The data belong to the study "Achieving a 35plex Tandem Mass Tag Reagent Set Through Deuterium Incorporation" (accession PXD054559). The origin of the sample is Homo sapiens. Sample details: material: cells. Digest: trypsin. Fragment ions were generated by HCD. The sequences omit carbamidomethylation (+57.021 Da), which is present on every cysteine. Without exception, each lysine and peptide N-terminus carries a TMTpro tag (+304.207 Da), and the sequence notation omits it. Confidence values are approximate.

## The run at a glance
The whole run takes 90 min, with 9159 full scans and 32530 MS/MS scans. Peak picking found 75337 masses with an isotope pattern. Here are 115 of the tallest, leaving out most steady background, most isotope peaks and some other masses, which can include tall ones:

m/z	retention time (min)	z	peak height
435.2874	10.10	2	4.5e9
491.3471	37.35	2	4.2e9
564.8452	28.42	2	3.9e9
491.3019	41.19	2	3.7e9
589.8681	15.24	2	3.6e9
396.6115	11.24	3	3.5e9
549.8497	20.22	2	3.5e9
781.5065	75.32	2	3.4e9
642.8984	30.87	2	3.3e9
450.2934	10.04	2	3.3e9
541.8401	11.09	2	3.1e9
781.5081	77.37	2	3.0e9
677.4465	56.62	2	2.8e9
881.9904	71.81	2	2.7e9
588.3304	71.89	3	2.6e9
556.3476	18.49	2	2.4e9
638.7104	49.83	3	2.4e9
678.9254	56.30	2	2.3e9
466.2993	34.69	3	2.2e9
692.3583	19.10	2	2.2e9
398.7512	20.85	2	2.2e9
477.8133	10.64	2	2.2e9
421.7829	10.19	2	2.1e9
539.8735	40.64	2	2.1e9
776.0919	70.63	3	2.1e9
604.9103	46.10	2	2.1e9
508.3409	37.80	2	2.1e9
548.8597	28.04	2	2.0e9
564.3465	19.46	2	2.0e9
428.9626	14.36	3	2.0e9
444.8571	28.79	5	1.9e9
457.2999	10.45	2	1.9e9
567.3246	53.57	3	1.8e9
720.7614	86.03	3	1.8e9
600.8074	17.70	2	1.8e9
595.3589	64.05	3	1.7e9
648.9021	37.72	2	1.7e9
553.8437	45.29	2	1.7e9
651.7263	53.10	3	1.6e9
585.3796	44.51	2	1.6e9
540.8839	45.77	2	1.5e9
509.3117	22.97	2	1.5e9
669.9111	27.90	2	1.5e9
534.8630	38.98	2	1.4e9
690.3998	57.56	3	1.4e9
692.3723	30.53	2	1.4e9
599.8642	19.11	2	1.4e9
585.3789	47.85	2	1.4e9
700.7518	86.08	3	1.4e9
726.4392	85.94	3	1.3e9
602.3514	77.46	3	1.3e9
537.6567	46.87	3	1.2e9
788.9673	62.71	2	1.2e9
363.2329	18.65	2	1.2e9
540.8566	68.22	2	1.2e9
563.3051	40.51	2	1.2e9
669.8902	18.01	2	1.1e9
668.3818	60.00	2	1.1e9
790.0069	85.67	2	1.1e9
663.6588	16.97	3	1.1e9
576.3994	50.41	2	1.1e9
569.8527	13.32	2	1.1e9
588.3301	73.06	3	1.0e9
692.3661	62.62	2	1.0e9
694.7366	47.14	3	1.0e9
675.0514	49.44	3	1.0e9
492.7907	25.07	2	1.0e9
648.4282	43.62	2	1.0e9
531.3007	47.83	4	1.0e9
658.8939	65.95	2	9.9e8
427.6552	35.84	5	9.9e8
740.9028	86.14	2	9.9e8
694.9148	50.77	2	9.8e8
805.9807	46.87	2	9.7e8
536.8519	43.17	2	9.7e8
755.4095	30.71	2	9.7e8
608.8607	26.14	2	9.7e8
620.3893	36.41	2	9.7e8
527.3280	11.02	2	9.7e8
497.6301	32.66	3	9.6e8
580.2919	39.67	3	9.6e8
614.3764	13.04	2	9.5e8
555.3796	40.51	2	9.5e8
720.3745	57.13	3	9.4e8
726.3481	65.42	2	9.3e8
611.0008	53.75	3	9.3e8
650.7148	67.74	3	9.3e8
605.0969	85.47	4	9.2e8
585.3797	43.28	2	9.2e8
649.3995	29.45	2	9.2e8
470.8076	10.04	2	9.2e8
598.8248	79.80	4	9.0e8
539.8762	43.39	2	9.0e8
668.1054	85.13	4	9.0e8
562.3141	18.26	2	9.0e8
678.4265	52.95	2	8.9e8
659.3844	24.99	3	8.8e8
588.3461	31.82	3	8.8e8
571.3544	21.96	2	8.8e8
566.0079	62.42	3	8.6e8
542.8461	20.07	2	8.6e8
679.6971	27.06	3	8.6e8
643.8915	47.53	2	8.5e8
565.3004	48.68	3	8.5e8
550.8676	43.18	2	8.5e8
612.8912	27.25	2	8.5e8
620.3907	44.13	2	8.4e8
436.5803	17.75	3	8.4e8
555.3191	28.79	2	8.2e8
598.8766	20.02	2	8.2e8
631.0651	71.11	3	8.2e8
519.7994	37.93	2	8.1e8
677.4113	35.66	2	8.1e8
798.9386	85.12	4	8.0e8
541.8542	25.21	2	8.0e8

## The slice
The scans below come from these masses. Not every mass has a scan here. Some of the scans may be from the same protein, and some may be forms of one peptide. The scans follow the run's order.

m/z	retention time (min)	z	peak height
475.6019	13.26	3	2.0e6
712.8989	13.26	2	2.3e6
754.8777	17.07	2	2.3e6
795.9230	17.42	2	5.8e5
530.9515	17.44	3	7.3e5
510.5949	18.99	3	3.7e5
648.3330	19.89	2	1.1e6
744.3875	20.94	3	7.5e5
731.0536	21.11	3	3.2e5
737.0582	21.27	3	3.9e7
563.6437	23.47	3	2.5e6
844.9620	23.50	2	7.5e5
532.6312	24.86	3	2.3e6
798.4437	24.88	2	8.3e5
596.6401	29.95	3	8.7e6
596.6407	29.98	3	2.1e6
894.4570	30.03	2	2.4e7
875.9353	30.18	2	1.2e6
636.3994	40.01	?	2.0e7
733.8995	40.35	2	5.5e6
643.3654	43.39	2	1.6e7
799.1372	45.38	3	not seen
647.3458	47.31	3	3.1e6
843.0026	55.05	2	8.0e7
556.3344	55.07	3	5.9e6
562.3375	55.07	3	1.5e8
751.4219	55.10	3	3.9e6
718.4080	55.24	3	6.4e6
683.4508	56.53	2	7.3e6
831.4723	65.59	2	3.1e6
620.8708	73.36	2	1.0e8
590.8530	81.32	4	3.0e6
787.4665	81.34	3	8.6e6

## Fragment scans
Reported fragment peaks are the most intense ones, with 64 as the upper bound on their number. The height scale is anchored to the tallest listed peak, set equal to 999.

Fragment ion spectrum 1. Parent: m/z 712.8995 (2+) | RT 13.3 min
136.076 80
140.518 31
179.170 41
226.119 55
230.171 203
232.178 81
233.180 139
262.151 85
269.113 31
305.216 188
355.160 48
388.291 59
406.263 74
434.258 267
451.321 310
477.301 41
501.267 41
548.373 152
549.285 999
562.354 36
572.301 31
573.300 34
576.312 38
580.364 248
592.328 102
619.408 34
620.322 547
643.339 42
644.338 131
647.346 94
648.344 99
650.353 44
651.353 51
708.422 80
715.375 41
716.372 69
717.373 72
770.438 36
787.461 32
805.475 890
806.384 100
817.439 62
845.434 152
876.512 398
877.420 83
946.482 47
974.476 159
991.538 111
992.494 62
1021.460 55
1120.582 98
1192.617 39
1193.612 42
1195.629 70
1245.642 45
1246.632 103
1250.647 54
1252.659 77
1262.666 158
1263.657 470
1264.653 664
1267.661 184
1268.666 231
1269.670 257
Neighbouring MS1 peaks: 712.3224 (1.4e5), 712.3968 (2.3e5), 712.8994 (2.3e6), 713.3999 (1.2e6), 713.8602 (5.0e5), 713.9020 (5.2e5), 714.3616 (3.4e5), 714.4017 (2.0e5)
Likeliest peptide: EDAPQEK, very high, 99%
Protein: Uncharacterized protein KIAA1671 (KIAA1671, Q9BY89)
Assigned peaks: 451.321 = y1, 580.364 = y2, 708.422 = y3, 805.475 = y4, 876.512 = y5, 991.538 = y6, 434.258 = b1, 549.285 = b2, 620.322 = b3, 717.373 = b4, 845.434 = b5, 974.476 = b6, 562.354 = y2-H2O, 787.461 = y4-H2O, 406.263 = a1, 592.328 = a3, 817.439 = a5, 946.482 = a6, 226.119 = int PQ, 355.160 = int PQE, 305.216 = intact tag

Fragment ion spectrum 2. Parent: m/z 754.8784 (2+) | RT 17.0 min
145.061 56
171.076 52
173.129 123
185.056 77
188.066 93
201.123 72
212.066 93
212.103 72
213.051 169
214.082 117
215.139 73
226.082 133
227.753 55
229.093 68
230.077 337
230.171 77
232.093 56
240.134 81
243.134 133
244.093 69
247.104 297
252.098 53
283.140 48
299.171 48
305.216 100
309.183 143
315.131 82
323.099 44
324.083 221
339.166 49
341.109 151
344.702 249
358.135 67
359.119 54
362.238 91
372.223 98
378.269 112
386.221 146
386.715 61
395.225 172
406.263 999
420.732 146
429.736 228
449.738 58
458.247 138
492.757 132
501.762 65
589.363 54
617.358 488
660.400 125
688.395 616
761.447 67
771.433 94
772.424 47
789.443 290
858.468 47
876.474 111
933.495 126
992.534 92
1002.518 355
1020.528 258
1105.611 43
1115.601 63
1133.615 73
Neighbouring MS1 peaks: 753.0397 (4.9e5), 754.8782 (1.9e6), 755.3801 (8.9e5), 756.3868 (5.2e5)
Likeliest peptide: TPNATSGSLENN, very high, 99%
Protein: Cysteine dioxygenase type 1 (CDO1, Q16878)
Assigned peaks: 247.104 = y2, 406.263 = b1, 617.358 = b3, 688.395 = b4, 789.443 = b5, 876.474 = b6, 933.495 = b7, 1020.528 = b8, 1133.615 = b9, 229.093 = y2-H2O, 230.077 = y2-NH3, 358.135 = y3-H2O, 359.119 = y3-NH3, 771.433 = b5-H2O, 858.468 = b6-H2O, 1002.518 = b8-H2O, 1115.601 = b9-H2O, 378.269 = a1, 589.363 = a3, 660.400 = a4, 761.447 = a5, 992.534 = a8, 1105.611 = a9, 145.061 = int SG, 173.129 = int SL-CO, 201.123 = int SL, 212.103 = int PN, 214.082 = int SGS-H2O, 215.139 = int LE-CO, 226.082 = int EN-H2O, 232.093 = int SGS, 243.134 = int LE, 244.093 = int EN, 283.140 = int PNA, 305.216 = intact tag

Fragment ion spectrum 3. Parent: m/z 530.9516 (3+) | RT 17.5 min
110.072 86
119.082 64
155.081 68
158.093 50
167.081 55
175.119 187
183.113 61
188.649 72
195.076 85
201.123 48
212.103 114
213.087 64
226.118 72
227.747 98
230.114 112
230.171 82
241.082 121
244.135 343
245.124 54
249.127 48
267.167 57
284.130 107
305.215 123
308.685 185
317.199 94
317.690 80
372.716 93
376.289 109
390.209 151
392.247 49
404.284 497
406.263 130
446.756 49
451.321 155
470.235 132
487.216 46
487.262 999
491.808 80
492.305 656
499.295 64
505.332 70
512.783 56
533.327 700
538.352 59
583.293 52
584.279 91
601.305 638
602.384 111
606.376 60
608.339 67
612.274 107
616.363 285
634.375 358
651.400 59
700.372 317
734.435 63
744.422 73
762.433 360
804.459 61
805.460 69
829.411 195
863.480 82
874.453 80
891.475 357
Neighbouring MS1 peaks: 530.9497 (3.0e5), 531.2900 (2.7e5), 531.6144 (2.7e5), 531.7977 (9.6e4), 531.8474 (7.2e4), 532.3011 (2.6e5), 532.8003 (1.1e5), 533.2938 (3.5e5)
Likeliest peptide: VETQEVNPGASR, very high, 99%
Protein: Uncharacterized protein KIAA1671 (KIAA1671, Q9BY89)
Assigned peaks: 175.119 = y1, 390.209 = y4, 487.262 = y5, 244.135 = y5^2, 601.305 = y6, 700.372 = y7, 829.411 = y8, 404.284 = b1, 533.327 = b2, 634.375 = b3, 762.433 = b4, 891.475 = b5, 158.093 = y1-NH3, 245.124 = y2-NH3, 470.235 = y5-NH3, 583.293 = y6-H2O, 584.279 = y6-NH3, 616.363 = b3-H2O, 744.422 = b4-H2O, 874.453 = b5-NH3, 376.289 = a1, 505.332 = a2, 606.376 = a3, 734.435 = a4, 863.480 = a5, 155.081 = int PG, 212.103 = int NP, 226.118 = int PGA, 230.114 = int TQ, 305.215 = intact tag

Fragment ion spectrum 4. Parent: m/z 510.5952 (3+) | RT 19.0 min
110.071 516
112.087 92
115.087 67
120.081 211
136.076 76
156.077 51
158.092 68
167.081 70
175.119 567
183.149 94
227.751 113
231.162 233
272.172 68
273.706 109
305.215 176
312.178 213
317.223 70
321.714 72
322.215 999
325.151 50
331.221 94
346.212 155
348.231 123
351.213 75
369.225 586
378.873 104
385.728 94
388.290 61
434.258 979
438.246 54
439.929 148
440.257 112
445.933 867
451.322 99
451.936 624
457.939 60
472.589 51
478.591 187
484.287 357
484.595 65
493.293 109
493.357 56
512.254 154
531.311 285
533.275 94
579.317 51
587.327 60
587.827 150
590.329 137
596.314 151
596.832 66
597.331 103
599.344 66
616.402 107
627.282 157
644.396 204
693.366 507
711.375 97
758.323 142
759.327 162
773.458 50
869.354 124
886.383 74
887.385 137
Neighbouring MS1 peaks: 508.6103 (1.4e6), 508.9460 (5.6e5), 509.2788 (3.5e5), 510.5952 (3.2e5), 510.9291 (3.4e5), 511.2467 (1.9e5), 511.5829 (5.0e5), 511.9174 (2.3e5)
Likeliest peptide: EPIQMDAEHR, very high, 99%
Protein: HAUS augmin-like complex subunit 6 (HAUS6, Q7Z4H7)
Assigned peaks: 175.119 = y1, 312.178 = y2, 512.254 = y4, 627.282 = y5, 758.323 = y6, 886.383 = y7, 434.258 = b1, 531.311 = b2, 644.396 = b3, 158.092 = y1-NH3, 869.354 = y7-NH3, 616.402 = a3, 110.071 = immonium H, 112.087 = immonium R-NH3, 305.215 = intact tag

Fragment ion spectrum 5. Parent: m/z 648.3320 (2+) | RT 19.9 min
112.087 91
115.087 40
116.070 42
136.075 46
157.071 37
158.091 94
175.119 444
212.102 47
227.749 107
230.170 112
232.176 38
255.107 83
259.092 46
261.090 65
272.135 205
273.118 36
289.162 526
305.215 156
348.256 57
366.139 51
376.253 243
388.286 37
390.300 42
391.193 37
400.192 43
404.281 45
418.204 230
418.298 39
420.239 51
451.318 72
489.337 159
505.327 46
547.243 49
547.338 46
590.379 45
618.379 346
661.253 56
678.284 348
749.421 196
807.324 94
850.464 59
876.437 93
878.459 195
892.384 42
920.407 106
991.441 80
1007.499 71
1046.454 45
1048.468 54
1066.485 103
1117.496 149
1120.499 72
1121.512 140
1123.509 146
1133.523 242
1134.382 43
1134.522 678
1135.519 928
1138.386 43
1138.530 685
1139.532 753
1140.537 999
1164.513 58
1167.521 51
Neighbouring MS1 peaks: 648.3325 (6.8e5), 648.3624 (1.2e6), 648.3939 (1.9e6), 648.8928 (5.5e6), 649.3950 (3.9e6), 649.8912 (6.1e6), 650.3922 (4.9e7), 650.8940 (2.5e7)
Likeliest peptide: AIEMEENR, very high, 99%
Protein: HAUS augmin-like complex subunit 6 (HAUS6, Q7Z4H7)
Assigned peaks: 175.119 = y1, 289.162 = y2, 418.204 = y3, 547.243 = y4, 678.284 = y5, 807.324 = y6, 920.407 = y7, 376.253 = b1, 489.337 = b2, 618.379 = b3, 749.421 = b4, 878.459 = b5, 1007.499 = b6, 158.091 = y1-NH3, 272.135 = y2-NH3, 400.192 = y3-H2O, 661.253 = y5-NH3, 348.256 = a1, 590.379 = a3, 850.464 = a5, 112.087 = immonium R-NH3, 305.215 = intact tag

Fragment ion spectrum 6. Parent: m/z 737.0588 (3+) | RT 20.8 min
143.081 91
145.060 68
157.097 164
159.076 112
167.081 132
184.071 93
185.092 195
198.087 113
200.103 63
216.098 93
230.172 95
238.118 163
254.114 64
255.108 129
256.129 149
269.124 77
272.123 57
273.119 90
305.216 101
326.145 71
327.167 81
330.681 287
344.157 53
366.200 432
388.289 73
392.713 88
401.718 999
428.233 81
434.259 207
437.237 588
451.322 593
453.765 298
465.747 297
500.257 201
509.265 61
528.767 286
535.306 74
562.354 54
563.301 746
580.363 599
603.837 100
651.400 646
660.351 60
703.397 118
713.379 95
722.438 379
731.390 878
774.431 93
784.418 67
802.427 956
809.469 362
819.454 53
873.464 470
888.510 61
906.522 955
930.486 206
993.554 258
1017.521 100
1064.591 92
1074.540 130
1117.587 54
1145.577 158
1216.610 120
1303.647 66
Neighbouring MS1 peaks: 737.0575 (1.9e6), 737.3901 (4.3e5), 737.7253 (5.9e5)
Likeliest peptide: EEPAAAGSGAASPSAAEK, very high, 99%
Protein: Myristoylated alanine-rich C-kinase substrate (MARCKS, P29966)
Assigned peaks: 451.322 = y1, 580.363 = y2, 651.400 = y3, 722.438 = y4, 809.469 = y5, 906.522 = y6, 453.765 = y6^2, 993.554 = y7, 1064.591 = y8, 434.259 = b1, 563.301 = b2, 660.351 = b3, 731.390 = b4, 802.427 = b5, 873.464 = b6, 930.486 = b7, 1017.521 = b8, 1074.540 = b9, 1145.577 = b10, 1216.610 = b11, 1303.647 = b12, 562.354 = y2-H2O, 888.510 = y6-H2O, 713.379 = b4-H2O, 784.418 = b5-H2O, 535.306 = a2, 703.397 = a4, 774.431 = a5, 1117.587 = a10, 143.081 = int AA, 145.060 = int GS, 157.097 = int SP-CO, 159.076 = int AS, 167.081 = int SP-H2O, 185.092 = int SP, 198.087 = int AGS-H2O, 200.103 = int AAG, 216.098 = int AGS, 238.118 = int ASP-H2O, 254.114 = int SPS-H2O, 256.129 = int ASP, 272.123 = int SPS, 273.119 = int AGSG, 327.167 = int AASP, 305.216 = intact tag

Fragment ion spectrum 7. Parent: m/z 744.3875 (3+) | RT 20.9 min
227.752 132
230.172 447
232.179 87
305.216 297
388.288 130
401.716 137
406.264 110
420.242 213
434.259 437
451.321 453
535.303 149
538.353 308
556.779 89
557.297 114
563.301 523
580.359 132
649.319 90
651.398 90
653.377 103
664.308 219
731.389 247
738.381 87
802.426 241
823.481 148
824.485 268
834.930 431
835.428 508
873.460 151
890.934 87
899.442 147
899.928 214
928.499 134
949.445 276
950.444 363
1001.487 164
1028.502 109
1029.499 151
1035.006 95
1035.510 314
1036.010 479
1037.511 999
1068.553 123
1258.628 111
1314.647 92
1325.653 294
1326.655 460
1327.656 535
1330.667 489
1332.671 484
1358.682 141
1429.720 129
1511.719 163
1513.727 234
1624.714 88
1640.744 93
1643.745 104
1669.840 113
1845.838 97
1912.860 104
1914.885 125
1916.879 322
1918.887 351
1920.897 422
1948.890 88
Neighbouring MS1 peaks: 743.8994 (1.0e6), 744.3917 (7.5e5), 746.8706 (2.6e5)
Likeliest peptide: not identified

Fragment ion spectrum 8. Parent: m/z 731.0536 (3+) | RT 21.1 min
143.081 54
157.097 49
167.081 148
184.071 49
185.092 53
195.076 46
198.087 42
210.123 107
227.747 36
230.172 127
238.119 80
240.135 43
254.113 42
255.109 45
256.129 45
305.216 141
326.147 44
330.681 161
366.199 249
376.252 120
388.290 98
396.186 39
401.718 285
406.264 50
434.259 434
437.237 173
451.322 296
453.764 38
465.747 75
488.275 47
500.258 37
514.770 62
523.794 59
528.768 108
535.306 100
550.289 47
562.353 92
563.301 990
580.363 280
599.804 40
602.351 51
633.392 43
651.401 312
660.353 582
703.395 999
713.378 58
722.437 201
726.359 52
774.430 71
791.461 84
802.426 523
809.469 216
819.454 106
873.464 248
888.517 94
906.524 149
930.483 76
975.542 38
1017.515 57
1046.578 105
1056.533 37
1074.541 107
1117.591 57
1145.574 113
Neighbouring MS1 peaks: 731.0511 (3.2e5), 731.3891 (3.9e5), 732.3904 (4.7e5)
Likeliest peptide: no confident match

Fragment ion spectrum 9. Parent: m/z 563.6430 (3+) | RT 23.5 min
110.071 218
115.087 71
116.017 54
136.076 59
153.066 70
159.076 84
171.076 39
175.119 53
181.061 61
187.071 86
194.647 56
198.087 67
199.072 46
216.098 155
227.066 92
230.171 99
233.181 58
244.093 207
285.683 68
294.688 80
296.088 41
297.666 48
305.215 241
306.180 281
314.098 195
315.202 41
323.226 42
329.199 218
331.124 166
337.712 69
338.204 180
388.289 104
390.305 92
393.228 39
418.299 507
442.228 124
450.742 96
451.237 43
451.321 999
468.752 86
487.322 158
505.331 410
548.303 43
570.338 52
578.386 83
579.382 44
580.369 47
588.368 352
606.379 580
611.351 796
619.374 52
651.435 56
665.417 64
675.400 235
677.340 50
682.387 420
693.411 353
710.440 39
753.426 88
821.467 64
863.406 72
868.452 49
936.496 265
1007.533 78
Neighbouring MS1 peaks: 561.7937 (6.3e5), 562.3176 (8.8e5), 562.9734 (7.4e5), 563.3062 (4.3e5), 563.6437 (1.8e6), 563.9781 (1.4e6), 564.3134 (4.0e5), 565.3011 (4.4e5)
Likeliest peptide: LSTSQDAACK, very high, 99%
Protein: Serine/threonine-protein phosphatase 6 regulatory subunit 3 (PPP6R3, Q5H9R7)
Assigned peaks: 451.321 = y1, 611.351 = y2, 306.180 = y2^2, 682.387 = y3, 753.426 = y4, 868.452 = y5, 418.299 = b1, 505.331 = b2, 606.379 = b3, 693.411 = b4, 821.467 = b5, 936.496 = b6, 1007.533 = b7, 297.666 = y2-NH3^2, 487.322 = b2-H2O, 588.368 = b3-H2O, 675.400 = b4-H2O, 390.305 = a1, 578.386 = a3, 665.417 = a4, 159.076 = int DA-CO, 187.071 = int DA, 198.087 = int SQ-H2O, 216.098 = int SQ, 244.093 = int QD, 331.124 = int SQD, 305.215 = intact tag

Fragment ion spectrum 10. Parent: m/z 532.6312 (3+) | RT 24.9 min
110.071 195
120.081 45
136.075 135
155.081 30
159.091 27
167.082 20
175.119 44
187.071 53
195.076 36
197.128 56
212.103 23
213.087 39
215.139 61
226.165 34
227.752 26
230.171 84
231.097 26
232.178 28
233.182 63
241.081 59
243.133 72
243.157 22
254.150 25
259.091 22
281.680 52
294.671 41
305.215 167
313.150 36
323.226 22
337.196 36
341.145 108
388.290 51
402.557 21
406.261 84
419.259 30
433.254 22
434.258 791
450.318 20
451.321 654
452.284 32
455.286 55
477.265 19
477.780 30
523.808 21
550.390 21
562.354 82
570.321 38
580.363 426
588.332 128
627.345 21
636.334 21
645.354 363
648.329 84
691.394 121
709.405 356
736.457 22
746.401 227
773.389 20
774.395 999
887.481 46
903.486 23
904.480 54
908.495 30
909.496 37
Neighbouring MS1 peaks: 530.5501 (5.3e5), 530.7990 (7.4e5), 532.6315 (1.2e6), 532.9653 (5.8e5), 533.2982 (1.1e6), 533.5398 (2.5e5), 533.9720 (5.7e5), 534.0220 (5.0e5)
Likeliest peptide: EPGGEIEEK, very high, 98%
Protein: Inositol hexakisphosphate and diphosphoinositol-pentakisphosphate kinase 1 (PPIP5K1, Q6PFW1)
Assigned peaks: 451.321 = y1, 226.165 = y1^2, 580.363 = y2, 709.405 = y3, 434.258 = b1, 588.332 = b3, 645.354 = b4, 774.395 = b5, 887.481 = b6, 562.354 = y2-H2O, 281.680 = y2-H2O^2, 691.394 = y3-H2O, 570.321 = b3-H2O, 627.345 = b4-H2O, 406.261 = a1, 746.401 = a5, 155.081 = int PG, 187.071 = int GE, 212.103 = int PGG, 215.139 = int EI-CO, 231.097 = int EE-CO, 241.081 = int EE-H2O, 243.133 = int EI, 259.091 = int EE, 341.145 = int PGGE, 305.215 = intact tag

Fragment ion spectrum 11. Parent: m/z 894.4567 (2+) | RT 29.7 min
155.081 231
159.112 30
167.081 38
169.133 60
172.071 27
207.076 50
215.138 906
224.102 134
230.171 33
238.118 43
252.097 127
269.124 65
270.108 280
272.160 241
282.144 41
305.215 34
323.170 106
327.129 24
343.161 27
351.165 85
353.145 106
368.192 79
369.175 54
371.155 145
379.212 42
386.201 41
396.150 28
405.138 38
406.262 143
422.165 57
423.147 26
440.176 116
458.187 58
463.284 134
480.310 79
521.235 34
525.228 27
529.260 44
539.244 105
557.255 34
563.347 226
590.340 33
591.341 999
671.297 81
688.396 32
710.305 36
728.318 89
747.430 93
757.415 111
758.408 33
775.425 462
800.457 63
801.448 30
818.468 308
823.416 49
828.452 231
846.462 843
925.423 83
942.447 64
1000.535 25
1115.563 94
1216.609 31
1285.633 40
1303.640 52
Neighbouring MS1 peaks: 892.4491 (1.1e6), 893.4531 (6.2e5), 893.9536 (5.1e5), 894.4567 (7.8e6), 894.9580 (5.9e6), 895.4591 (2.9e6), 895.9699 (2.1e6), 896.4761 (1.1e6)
Likeliest peptide: TGQPSAPGDTSVNGPV, very high, 99%
Protein: Serine/threonine-protein phosphatase 6 regulatory subunit 3 (PPP6R3, Q5H9R7)
Assigned peaks: 215.138 = y2, 272.160 = y3, 386.201 = y4, 942.447 = y10, 406.262 = b1, 463.284 = b2, 591.341 = b3, 688.396 = b4, 775.425 = b5, 846.462 = b6, 1000.535 = b8, 1115.563 = b9, 1216.609 = b10, 1303.640 = b11, 368.192 = y4-H2O, 369.175 = y4-NH3, 925.423 = y10-NH3, 757.415 = b5-H2O, 828.452 = b6-H2O, 1285.633 = b11-H2O, 563.347 = a3, 747.430 = a5, 818.468 = a6, 155.081 = int PG, 172.071 = int NG, 269.124 = int NGP, 270.108 = int PGD, 371.155 = int PGDT, 458.187 = int PGDTS, 525.228 = int PSAPGD, 557.255 = int PGDTSV, 305.215 = intact tag

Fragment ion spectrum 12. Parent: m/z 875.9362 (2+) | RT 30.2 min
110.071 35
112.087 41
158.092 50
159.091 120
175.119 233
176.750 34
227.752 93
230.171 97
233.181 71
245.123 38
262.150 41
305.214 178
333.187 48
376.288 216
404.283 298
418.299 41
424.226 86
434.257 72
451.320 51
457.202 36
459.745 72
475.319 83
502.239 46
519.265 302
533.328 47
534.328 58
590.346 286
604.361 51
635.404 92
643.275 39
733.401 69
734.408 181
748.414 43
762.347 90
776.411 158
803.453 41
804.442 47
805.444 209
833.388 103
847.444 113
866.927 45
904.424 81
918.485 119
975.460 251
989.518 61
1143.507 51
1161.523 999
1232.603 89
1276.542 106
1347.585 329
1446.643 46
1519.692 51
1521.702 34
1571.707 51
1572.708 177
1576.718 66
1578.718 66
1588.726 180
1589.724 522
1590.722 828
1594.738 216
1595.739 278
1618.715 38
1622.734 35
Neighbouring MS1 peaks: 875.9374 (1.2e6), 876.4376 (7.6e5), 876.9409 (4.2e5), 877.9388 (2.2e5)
Likeliest peptide: VADGEAAAGGEWASR, very high, 99%
Protein: Uncharacterized protein KIAA1671 (KIAA1671, Q9BY89)
Assigned peaks: 175.119 = y1, 262.150 = y2, 333.187 = y3, 519.265 = y4, 762.347 = y7, 833.388 = y8, 904.424 = y9, 975.460 = y10, 1161.523 = y12, 1276.542 = y13, 1347.585 = y14, 404.283 = b1, 475.319 = b2, 590.346 = b3, 776.411 = b5, 847.444 = b6, 918.485 = b7, 989.518 = b8, 1232.603 = b11, 158.092 = y1-NH3, 245.123 = y2-NH3, 502.239 = y4-NH3, 1143.507 = y12-H2O, 376.288 = a1, 748.414 = a5, 866.927 = precursor-H2O^2, 112.087 = immonium R-NH3, 159.091 = immonium W, 305.214 = intact tag

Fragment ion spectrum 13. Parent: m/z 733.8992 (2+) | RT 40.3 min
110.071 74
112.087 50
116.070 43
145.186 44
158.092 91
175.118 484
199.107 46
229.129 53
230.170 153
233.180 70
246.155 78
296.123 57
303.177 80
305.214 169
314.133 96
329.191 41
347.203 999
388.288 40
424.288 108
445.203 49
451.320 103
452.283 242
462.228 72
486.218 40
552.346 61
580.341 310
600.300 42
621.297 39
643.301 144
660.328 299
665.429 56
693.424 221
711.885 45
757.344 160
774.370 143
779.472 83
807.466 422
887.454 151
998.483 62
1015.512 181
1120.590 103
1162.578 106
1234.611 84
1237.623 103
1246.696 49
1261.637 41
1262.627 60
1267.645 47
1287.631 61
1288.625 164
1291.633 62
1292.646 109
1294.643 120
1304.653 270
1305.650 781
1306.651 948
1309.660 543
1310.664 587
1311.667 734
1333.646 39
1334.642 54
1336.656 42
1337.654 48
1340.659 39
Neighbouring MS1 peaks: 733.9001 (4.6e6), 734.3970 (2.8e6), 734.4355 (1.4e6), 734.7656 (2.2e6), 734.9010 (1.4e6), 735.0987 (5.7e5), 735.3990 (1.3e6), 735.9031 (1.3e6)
Likeliest peptide: FQLNPTDTAR, very high, 99%
Protein: Cytosolic iron-sulfur assembly component 3 (CIAO3, Q9H6Q4)
Assigned peaks: 175.118 = y1, 246.155 = y2, 347.203 = y3, 462.228 = y4, 660.328 = y6, 774.370 = y7, 887.454 = y8, 1015.512 = y9, 452.283 = b1, 580.341 = b2, 693.424 = b3, 807.466 = b4, 1120.590 = b7, 158.092 = y1-NH3, 229.129 = y2-NH3, 329.191 = y3-H2O, 445.203 = y4-NH3, 643.301 = y6-NH3, 757.344 = y7-NH3, 998.483 = y9-NH3, 424.288 = a1, 552.346 = a2, 665.429 = a3, 779.472 = a4, 199.107 = int PT, 296.123 = int PTD-H2O, 314.133 = int PTD, 486.218 = int PTDTA, 112.087 = immonium R-NH3, 305.214 = intact tag

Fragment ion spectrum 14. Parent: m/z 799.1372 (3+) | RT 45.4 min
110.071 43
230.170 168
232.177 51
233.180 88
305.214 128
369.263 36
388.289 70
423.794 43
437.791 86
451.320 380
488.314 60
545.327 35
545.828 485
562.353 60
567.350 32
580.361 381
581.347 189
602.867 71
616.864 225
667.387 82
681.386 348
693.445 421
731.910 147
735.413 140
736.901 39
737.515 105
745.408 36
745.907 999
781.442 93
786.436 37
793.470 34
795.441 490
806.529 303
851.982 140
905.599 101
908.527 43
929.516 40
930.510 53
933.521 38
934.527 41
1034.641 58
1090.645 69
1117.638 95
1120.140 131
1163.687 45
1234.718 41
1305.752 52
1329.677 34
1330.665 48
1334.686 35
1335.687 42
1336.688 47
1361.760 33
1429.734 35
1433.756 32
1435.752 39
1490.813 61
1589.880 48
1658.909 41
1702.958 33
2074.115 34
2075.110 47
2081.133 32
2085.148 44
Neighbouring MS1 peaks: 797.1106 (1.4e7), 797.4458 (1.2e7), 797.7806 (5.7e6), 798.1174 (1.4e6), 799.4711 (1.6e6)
Likeliest peptide: KHTDAAEEVLLEK, very high, 99%
Protein: 3-hydroxyisobutyryl-CoA hydrolase, mitochondrial (HIBCH, Q6NVY1)
Assigned peaks: 451.320 = y1, 580.361 = y2, 693.445 = y3, 806.529 = y4, 905.599 = y5, 1034.641 = y6, 1163.687 = y7, 1234.718 = y8, 1305.752 = y9, 737.515 = b1, 369.263 = b1^2, 437.791 = b2^2, 488.314 = b3^2, 1090.645 = b4, 545.828 = b4^2, 581.347 = b5^2, 616.864 = b6^2, 1361.760 = b7, 681.386 = b7^2, 1490.813 = b8, 745.907 = b8^2, 1589.880 = b9, 795.441 = b9^2, 1702.958 = b10, 851.982 = b10^2, 908.527 = b11^2, 562.353 = y2-H2O, 736.901 = b8-H2O^2, 786.436 = b9-H2O^2, 110.071 = immonium H, 305.214 = intact tag

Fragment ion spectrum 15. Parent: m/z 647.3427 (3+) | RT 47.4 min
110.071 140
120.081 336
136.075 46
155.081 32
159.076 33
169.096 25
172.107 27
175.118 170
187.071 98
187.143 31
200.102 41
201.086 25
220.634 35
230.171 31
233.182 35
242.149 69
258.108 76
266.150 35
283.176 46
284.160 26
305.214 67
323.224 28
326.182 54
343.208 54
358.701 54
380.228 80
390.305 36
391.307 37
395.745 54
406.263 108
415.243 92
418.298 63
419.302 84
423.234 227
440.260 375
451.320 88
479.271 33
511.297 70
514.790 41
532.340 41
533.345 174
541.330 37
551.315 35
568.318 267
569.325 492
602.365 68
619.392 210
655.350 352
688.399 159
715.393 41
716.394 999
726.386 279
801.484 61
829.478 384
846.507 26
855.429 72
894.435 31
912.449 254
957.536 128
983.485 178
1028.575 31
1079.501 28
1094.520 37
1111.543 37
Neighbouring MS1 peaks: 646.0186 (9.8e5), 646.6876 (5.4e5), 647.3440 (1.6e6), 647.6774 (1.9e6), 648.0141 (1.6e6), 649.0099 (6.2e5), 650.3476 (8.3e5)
Likeliest peptide: TYFLQAGEASGAPPAR, very high, 99%
Protein: Uncharacterized protein KIAA1671 (KIAA1671, Q9BY89)
Assigned peaks: 175.118 = y1, 343.208 = y3, 172.107 = y3^2, 440.260 = y4, 220.634 = y4^2, 511.297 = y5, 568.318 = y6, 655.350 = y7, 726.386 = y8, 855.429 = y9, 912.449 = y10, 983.485 = y11, 1111.543 = y12, 406.263 = b1, 569.325 = b2, 716.394 = b3, 829.478 = b4, 957.536 = b5, 1028.575 = b6, 326.182 = y3-NH3, 423.234 = y4-NH3, 894.435 = y10-H2O, 1094.520 = y12-NH3, 551.315 = b2-H2O, 541.330 = a2, 688.399 = a3, 801.484 = a4, 159.076 = int AS, 169.096 = int AP, 187.071 = int GE, 200.102 = int QA, 201.086 = int EA, 242.149 = int LQ, 258.108 = int AGE, 266.150 = int APP, 120.081 = immonium F, 136.075 = immonium Y, 305.214 = intact tag

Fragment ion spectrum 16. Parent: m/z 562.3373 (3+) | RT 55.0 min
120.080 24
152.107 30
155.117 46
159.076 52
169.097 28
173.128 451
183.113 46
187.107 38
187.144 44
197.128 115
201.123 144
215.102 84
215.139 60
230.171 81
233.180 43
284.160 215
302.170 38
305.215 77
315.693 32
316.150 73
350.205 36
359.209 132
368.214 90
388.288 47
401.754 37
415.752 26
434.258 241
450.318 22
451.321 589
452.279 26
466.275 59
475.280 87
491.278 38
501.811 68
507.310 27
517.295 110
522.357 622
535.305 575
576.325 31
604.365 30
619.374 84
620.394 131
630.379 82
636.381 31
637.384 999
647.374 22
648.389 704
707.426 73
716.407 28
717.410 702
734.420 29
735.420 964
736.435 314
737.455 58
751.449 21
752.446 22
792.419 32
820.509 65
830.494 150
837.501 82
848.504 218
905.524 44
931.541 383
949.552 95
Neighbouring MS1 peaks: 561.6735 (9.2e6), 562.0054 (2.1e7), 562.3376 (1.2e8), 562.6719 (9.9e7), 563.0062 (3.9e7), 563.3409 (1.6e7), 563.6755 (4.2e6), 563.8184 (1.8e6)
Likeliest peptide: ETLSLTVDAK, very high, 99%
Protein: Serine/threonine-protein phosphatase 6 regulatory subunit 3 (PPP6R3, Q5H9R7)
Assigned peaks: 451.321 = y1, 522.357 = y2, 637.384 = y3, 837.501 = y5, 434.258 = b1, 535.305 = b2, 648.389 = b3, 735.420 = b4, 848.504 = b5, 949.552 = b6, 619.374 = y3-H2O, 517.295 = b2-H2O, 630.379 = b3-H2O, 717.410 = b4-H2O, 830.494 = b5-H2O, 931.541 = b6-H2O, 507.310 = a2, 620.394 = a3, 707.426 = a4, 820.509 = a5, 173.128 = int LS-CO, 183.113 = int LS-H2O, 187.107 = int VD-CO, 187.144 = int TL-CO, 197.128 = int TL-H2O, 201.123 = int LS, 215.102 = int VD, 215.139 = int TL, 284.160 = int TLS-H2O, 302.170 = int TLS, 316.150 = int TVD, 305.215 = intact tag

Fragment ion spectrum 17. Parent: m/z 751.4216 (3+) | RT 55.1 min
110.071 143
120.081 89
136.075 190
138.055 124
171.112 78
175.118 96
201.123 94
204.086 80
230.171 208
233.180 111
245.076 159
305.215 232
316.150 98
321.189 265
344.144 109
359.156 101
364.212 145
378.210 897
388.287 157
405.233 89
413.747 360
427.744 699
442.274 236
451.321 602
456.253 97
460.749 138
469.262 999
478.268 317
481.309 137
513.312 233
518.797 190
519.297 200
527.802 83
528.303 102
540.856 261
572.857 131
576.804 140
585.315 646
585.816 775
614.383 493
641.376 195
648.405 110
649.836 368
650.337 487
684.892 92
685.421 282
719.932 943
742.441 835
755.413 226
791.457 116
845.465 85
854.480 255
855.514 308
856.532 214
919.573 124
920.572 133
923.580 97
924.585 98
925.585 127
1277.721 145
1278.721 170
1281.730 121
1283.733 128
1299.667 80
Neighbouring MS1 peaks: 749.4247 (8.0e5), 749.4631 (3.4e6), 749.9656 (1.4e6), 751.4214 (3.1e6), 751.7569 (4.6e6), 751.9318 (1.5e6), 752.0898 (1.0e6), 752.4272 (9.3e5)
Likeliest peptide: HAQNVTVDEVIGAYK, very high, 99%
Protein: Protein phosphatase 1 regulatory subunit 37 (PPP1R37, O75864)
Assigned peaks: 451.321 = y1, 614.383 = y2, 685.421 = y3, 742.441 = y4, 442.274 = b1, 513.312 = b2, 641.376 = b3, 321.189 = b3^2, 755.413 = b4, 378.210 = b4^2, 854.480 = b5, 427.744 = b5^2, 478.268 = b6^2, 527.802 = b7^2, 585.315 = b8^2, 649.836 = b9^2, 469.262 = b6-H2O^2, 518.797 = b7-H2O^2, 576.804 = b8-NH3^2, 171.112 = int IG, 201.123 = int VT, 245.076 = int DE, 316.150 = int TVD, 344.144 = int VDE, 110.071 = immonium H, 136.075 = immonium Y, 305.215 = intact tag, 519.297 = b7-H2O^2+i, 528.303 = b7^2+i, 585.816 = b8^2+i, 650.337 = b9^2+i

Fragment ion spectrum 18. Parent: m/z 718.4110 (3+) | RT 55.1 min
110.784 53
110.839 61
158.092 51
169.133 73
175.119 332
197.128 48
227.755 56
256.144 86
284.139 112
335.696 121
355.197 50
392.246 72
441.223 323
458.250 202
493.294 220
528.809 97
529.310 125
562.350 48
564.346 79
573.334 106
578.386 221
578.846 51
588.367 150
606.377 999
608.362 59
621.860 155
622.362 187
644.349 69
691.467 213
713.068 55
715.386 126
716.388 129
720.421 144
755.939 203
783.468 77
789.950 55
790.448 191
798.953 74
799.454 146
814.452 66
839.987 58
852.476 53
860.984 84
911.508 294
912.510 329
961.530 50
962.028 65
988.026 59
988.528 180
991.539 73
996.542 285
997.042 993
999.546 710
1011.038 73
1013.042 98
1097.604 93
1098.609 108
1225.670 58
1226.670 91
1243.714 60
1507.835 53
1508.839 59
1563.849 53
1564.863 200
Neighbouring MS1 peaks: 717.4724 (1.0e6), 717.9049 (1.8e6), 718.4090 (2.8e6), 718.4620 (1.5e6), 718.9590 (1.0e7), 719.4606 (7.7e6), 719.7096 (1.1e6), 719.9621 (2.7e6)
Likeliest peptide: ERPLQQVSPVASVPWR, very high, 99%
Protein: Uncharacterized protein KIAA1671 (KIAA1671, Q9BY89)
Assigned peaks: 175.119 = y1, 458.250 = y3, 644.349 = y5, 715.386 = y6, 814.452 = y7, 911.508 = y8, 1097.604 = y10, 1225.670 = y11, 1563.849 = y14, 528.809 = b6^2, 621.860 = b8^2, 798.953 = b12^2, 158.092 = y1-NH3, 441.223 = y3-NH3, 573.334 = b2-NH3, 335.696 = b3-NH3^2, 783.468 = b4-NH3, 789.950 = b12-H2O^2, 790.448 = b12-NH3^2, 355.197 = int SPVA, 529.310 = b6^2+i, 622.362 = b8^2+i, 912.510 = y8+i, 1098.609 = y10+i

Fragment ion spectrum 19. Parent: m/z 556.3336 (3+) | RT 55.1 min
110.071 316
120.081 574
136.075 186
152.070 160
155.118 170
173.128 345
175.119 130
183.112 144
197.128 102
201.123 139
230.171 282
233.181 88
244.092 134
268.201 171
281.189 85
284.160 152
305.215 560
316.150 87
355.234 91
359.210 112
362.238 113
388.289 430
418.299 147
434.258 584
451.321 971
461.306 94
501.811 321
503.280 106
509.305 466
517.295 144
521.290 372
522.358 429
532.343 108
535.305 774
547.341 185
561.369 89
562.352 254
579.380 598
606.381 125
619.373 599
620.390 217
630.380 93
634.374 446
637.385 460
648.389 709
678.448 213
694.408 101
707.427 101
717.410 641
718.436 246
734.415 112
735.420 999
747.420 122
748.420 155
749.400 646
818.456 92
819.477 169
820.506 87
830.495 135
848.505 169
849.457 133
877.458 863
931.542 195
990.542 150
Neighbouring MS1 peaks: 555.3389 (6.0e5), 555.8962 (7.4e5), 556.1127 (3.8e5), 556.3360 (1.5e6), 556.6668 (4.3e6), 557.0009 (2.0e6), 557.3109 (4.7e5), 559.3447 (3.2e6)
Against scan 16, the neutral mass is about 18.01 Da lighter. Shared peaks include scan 16's b1, b2, b3, b4, b5, y1 and y2. Shifted by that mass: that scan's y3 to 619.373.
Likeliest peptide: ETLSLTVD[Dehydrated]AK, moderate, 65%; ETLSLT[Dehydrated]VDAK, very low, 20%
Too few site-determining ions to place the modification firmly.
Protein: Serine/threonine-protein phosphatase 6 regulatory subunit 3 (PPP6R3, Q5H9R7)
Assigned peaks (best match): 451.321 = y1, 522.358 = y2, 619.373 = y3, 718.436 = y4, 434.258 = b1, 535.305 = b2, 648.389 = b3, 735.420 = b4, 848.505 = b5, 517.295 = b2-H2O, 630.380 = b3-H2O, 717.410 = b4-H2O, 830.495 = b5-H2O, 931.542 = b6-H2O, 620.390 = a3, 707.427 = a4, 820.506 = a5, 305.215 = intact tag

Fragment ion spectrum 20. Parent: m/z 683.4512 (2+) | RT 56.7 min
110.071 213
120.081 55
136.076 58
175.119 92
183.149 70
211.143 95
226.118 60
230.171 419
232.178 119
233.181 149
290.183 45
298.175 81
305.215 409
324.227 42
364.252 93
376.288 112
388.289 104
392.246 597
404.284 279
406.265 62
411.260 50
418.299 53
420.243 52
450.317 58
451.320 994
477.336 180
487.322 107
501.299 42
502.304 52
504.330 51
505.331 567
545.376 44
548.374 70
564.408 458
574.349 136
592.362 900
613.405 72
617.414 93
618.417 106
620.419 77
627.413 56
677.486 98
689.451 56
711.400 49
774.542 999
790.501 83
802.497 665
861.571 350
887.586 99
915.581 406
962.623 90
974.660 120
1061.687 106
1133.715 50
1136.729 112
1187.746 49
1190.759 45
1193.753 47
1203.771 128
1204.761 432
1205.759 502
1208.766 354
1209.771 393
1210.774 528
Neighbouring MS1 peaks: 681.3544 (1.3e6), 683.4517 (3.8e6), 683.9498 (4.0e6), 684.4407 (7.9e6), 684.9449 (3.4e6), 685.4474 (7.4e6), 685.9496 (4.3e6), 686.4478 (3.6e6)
Likeliest peptide: SLSPLIK, very high, 99%
Protein: HAUS augmin-like complex subunit 6 (HAUS6, Q7Z4H7)
Assigned peaks: 451.320 = y1, 564.408 = y2, 677.486 = y3, 774.542 = y4, 861.571 = y5, 974.660 = y6, 392.246 = b1, 505.331 = b2, 592.362 = b3, 802.497 = b5, 915.581 = b6, 487.322 = b2-H2O, 574.349 = b3-H2O, 364.252 = a1, 477.336 = a2, 887.586 = a6, 183.149 = int PL-CO, 211.143 = int PL, 298.175 = int LSP, 324.227 = int PLI, 411.260 = int LSPL, 305.215 = intact tag

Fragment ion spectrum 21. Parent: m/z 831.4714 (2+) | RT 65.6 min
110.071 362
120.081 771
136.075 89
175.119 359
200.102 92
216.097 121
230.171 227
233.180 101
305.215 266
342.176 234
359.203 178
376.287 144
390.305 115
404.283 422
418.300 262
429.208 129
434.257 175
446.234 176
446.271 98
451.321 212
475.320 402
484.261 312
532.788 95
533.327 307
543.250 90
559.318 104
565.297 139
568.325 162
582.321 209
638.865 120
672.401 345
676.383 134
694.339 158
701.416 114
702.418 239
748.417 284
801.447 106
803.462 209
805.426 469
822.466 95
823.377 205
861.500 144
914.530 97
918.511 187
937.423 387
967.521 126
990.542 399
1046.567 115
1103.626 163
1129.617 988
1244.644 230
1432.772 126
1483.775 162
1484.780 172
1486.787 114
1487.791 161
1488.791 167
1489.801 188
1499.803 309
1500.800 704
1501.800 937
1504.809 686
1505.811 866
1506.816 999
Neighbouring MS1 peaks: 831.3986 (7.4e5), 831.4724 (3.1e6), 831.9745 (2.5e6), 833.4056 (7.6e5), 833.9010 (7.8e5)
Likeliest peptide: LDSQLEILSPSR, very high, 99%
Protein: FAST kinase domain-containing protein 1, mitochondrial (FASTKD1, Q53R41)
Assigned peaks: 175.119 = y1, 359.203 = y3, 446.234 = y4, 559.318 = y5, 672.401 = y6, 801.447 = y7, 914.530 = y8, 1129.617 = y10, 1244.644 = y11, 418.300 = b1, 533.327 = b2, 748.417 = b4, 861.500 = b5, 990.542 = b6, 1103.626 = b7, 342.176 = y3-NH3, 429.208 = y4-NH3, 390.305 = a1, 822.466 = precursor-H2O^2, 305.215 = intact tag

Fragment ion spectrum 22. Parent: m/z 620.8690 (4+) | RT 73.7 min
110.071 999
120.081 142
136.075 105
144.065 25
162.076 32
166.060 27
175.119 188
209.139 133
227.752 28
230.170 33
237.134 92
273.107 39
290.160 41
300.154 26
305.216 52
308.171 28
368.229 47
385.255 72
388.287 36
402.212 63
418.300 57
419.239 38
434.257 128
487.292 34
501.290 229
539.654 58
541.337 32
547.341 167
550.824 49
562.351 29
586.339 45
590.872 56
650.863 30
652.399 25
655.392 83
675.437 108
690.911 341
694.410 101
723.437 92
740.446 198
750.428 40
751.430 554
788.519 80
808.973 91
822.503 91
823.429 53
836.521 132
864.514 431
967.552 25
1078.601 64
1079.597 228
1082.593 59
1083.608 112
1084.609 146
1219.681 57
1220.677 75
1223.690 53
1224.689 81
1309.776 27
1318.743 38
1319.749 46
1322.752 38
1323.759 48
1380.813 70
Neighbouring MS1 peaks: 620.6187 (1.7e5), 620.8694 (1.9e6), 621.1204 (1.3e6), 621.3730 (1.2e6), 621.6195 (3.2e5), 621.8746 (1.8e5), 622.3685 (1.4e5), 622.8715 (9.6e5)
Likeliest peptide: ELFGIHVAEVTYKPLR, very high, 99%
Protein: Cytosolic iron-sulfur assembly component 3 (CIAO3, Q9H6Q4)
Assigned peaks: 175.119 = y1, 385.255 = y3, 541.337 = y6^2, 590.872 = y7^2, 1309.776 = y8, 655.392 = y8^2, 1380.813 = y9, 690.911 = y9^2, 740.446 = y10^2, 808.973 = y11^2, 539.654 = y11^3, 967.552 = y14^2, 434.257 = b1, 547.341 = b2, 694.410 = b3, 751.430 = b4, 864.514 = b5, 501.290 = b6^2, 550.824 = b7^2, 586.339 = b8^2, 650.863 = b9^2, 368.229 = y3-NH3, 723.437 = a4, 836.521 = a5, 209.139 = int HV-CO, 237.134 = int HV, 300.154 = int VAE, 308.171 = int GIH, 110.071 = immonium H, 120.081 = immonium F, 136.075 = immonium Y, 305.216 = intact tag

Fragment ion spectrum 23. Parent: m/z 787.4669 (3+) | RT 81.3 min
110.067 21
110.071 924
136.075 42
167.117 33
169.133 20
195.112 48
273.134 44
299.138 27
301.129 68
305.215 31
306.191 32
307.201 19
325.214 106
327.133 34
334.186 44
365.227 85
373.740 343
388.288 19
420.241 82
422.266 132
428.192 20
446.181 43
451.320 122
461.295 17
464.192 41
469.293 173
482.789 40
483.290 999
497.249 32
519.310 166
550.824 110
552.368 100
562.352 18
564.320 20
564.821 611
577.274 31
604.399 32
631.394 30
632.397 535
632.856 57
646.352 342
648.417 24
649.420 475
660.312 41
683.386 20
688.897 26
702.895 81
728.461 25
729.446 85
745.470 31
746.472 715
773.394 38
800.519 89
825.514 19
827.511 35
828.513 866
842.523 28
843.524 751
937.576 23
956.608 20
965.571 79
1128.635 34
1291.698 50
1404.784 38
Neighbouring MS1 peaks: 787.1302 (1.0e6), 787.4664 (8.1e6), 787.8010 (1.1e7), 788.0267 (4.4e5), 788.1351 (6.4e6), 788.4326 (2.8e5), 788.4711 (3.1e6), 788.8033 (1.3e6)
Likeliest peptide: DVIPVHYYLIPPPTK, very high, 99%
Protein: Tripeptidyl-peptidase 2 (TPP2, P29144)
Assigned peaks: 451.320 = y1, 552.368 = y2, 649.420 = y3, 325.214 = y3^2, 746.472 = y4, 373.740 = y4^2, 843.524 = y5, 422.266 = y5^2, 956.608 = y6, 420.241 = b1, 519.310 = b2, 632.397 = b3, 729.446 = b4, 828.513 = b5, 965.571 = b6, 483.290 = b6^2, 1128.635 = b7, 564.821 = b7^2, 1291.698 = b8, 646.352 = b8^2, 1404.784 = b9, 702.895 = b9^2, 728.461 = y4-H2O, 365.227 = y4-NH3^2, 825.514 = y5-H2O, 604.399 = a3, 800.519 = a5, 937.576 = a6, 167.117 = int PP-CO, 195.112 = int PP, 273.134 = int HY-CO, 299.138 = int YY-CO, 301.129 = int HY, 327.133 = int YY, 334.186 = int PVH, 464.192 = int HYY, 497.249 = int PVHY, 577.274 = int HYYL, 660.312 = int PVHYY, 773.394 = int PVHYYL, 110.071 = immonium H, 136.075 = immonium Y, 305.215 = intact tag

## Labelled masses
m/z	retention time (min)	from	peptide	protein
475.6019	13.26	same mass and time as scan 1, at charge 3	EDAPQEK	KIAA1671
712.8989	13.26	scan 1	EDAPQEK	KIAA1671
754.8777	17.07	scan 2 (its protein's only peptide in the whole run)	TPNATSGSLENN	CDO1 (rests on one peptide)
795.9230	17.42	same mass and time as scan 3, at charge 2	VETQEVNPGASR	KIAA1671
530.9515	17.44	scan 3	VETQEVNPGASR	KIAA1671
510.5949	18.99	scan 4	EPIQMDAEHR	HAUS6
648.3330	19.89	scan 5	AIEMEENR	HAUS6
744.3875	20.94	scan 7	unknown	-
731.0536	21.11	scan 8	unknown	-
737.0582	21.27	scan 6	EEPAAAGSGAASPSAAEK	MARCKS
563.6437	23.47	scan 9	LSTSQDAACK	PPP6R3
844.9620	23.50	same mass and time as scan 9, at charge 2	LSTSQDAACK	PPP6R3
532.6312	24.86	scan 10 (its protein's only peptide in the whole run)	EPGGEIEEK	PPIP5K1 (rests on one peptide)
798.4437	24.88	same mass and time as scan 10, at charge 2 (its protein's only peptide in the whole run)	EPGGEIEEK	PPIP5K1 (rests on one peptide)
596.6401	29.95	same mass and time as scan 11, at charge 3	TGQPSAPGDTSVNGPV	PPP6R3
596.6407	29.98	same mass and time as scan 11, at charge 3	TGQPSAPGDTSVNGPV	PPP6R3
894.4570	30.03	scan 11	TGQPSAPGDTSVNGPV	PPP6R3
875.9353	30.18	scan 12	VADGEAAAGGEWASR	KIAA1671
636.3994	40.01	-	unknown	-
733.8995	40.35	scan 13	FQLNPTDTAR	CIAO3
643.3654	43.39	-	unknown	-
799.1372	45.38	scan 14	KHTDAAEEVLLEK	HIBCH
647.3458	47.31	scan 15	TYFLQAGEASGAPPAR	KIAA1671
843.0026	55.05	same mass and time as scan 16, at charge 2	ETLSLTVDAK	PPP6R3
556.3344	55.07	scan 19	ETLSLTVD[Dehydrated]AK (site uncertain)	PPP6R3
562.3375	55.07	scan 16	ETLSLTVDAK	PPP6R3
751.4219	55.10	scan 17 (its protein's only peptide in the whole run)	HAQNVTVDEVIGAYK	PPP1R37 (rests on one peptide)
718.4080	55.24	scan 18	ERPLQQVSPVASVPWR	KIAA1671
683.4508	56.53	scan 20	SLSPLIK	HAUS6
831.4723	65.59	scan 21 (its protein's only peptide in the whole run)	LDSQLEILSPSR	FASTKD1 (rests on one peptide)
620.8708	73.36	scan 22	ELFGIHVAEVTYKPLR	CIAO3
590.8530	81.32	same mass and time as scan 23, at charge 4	DVIPVHYYLIPPPTK	TPP2
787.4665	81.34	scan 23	DVIPVHYYLIPPPTK	TPP2

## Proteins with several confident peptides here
- Scans 1, 3, 12, 15 and 18: 5 peptides of Uncharacterized protein KIAA1671 (KIAA1671, Q9BY89). These scans cover residues 31-46, 420-434, 997-1008 and 1474-1496 of its 1806 residues.
- Scans 4, 5 and 20: 3 peptides of HAUS augmin-like complex subunit 6 (HAUS6, Q7Z4H7). These scans cover residues 599-606, 609-618 and 906-912 of its 955 residues.
- Scans 9, 11, 16 and 19: 3 peptides of Serine/threonine-protein phosphatase 6 regulatory subunit 3 (PPP6R3, Q5H9R7). These scans cover residues 800-809, 822-831 and 858-873 of its 873 residues.
- Scans 13 and 22: 2 peptides of Cytosolic iron-sulfur assembly component 3 (CIAO3, Q9H6Q4). These scans cover residues 128-137 and 330-345 of its 476 residues.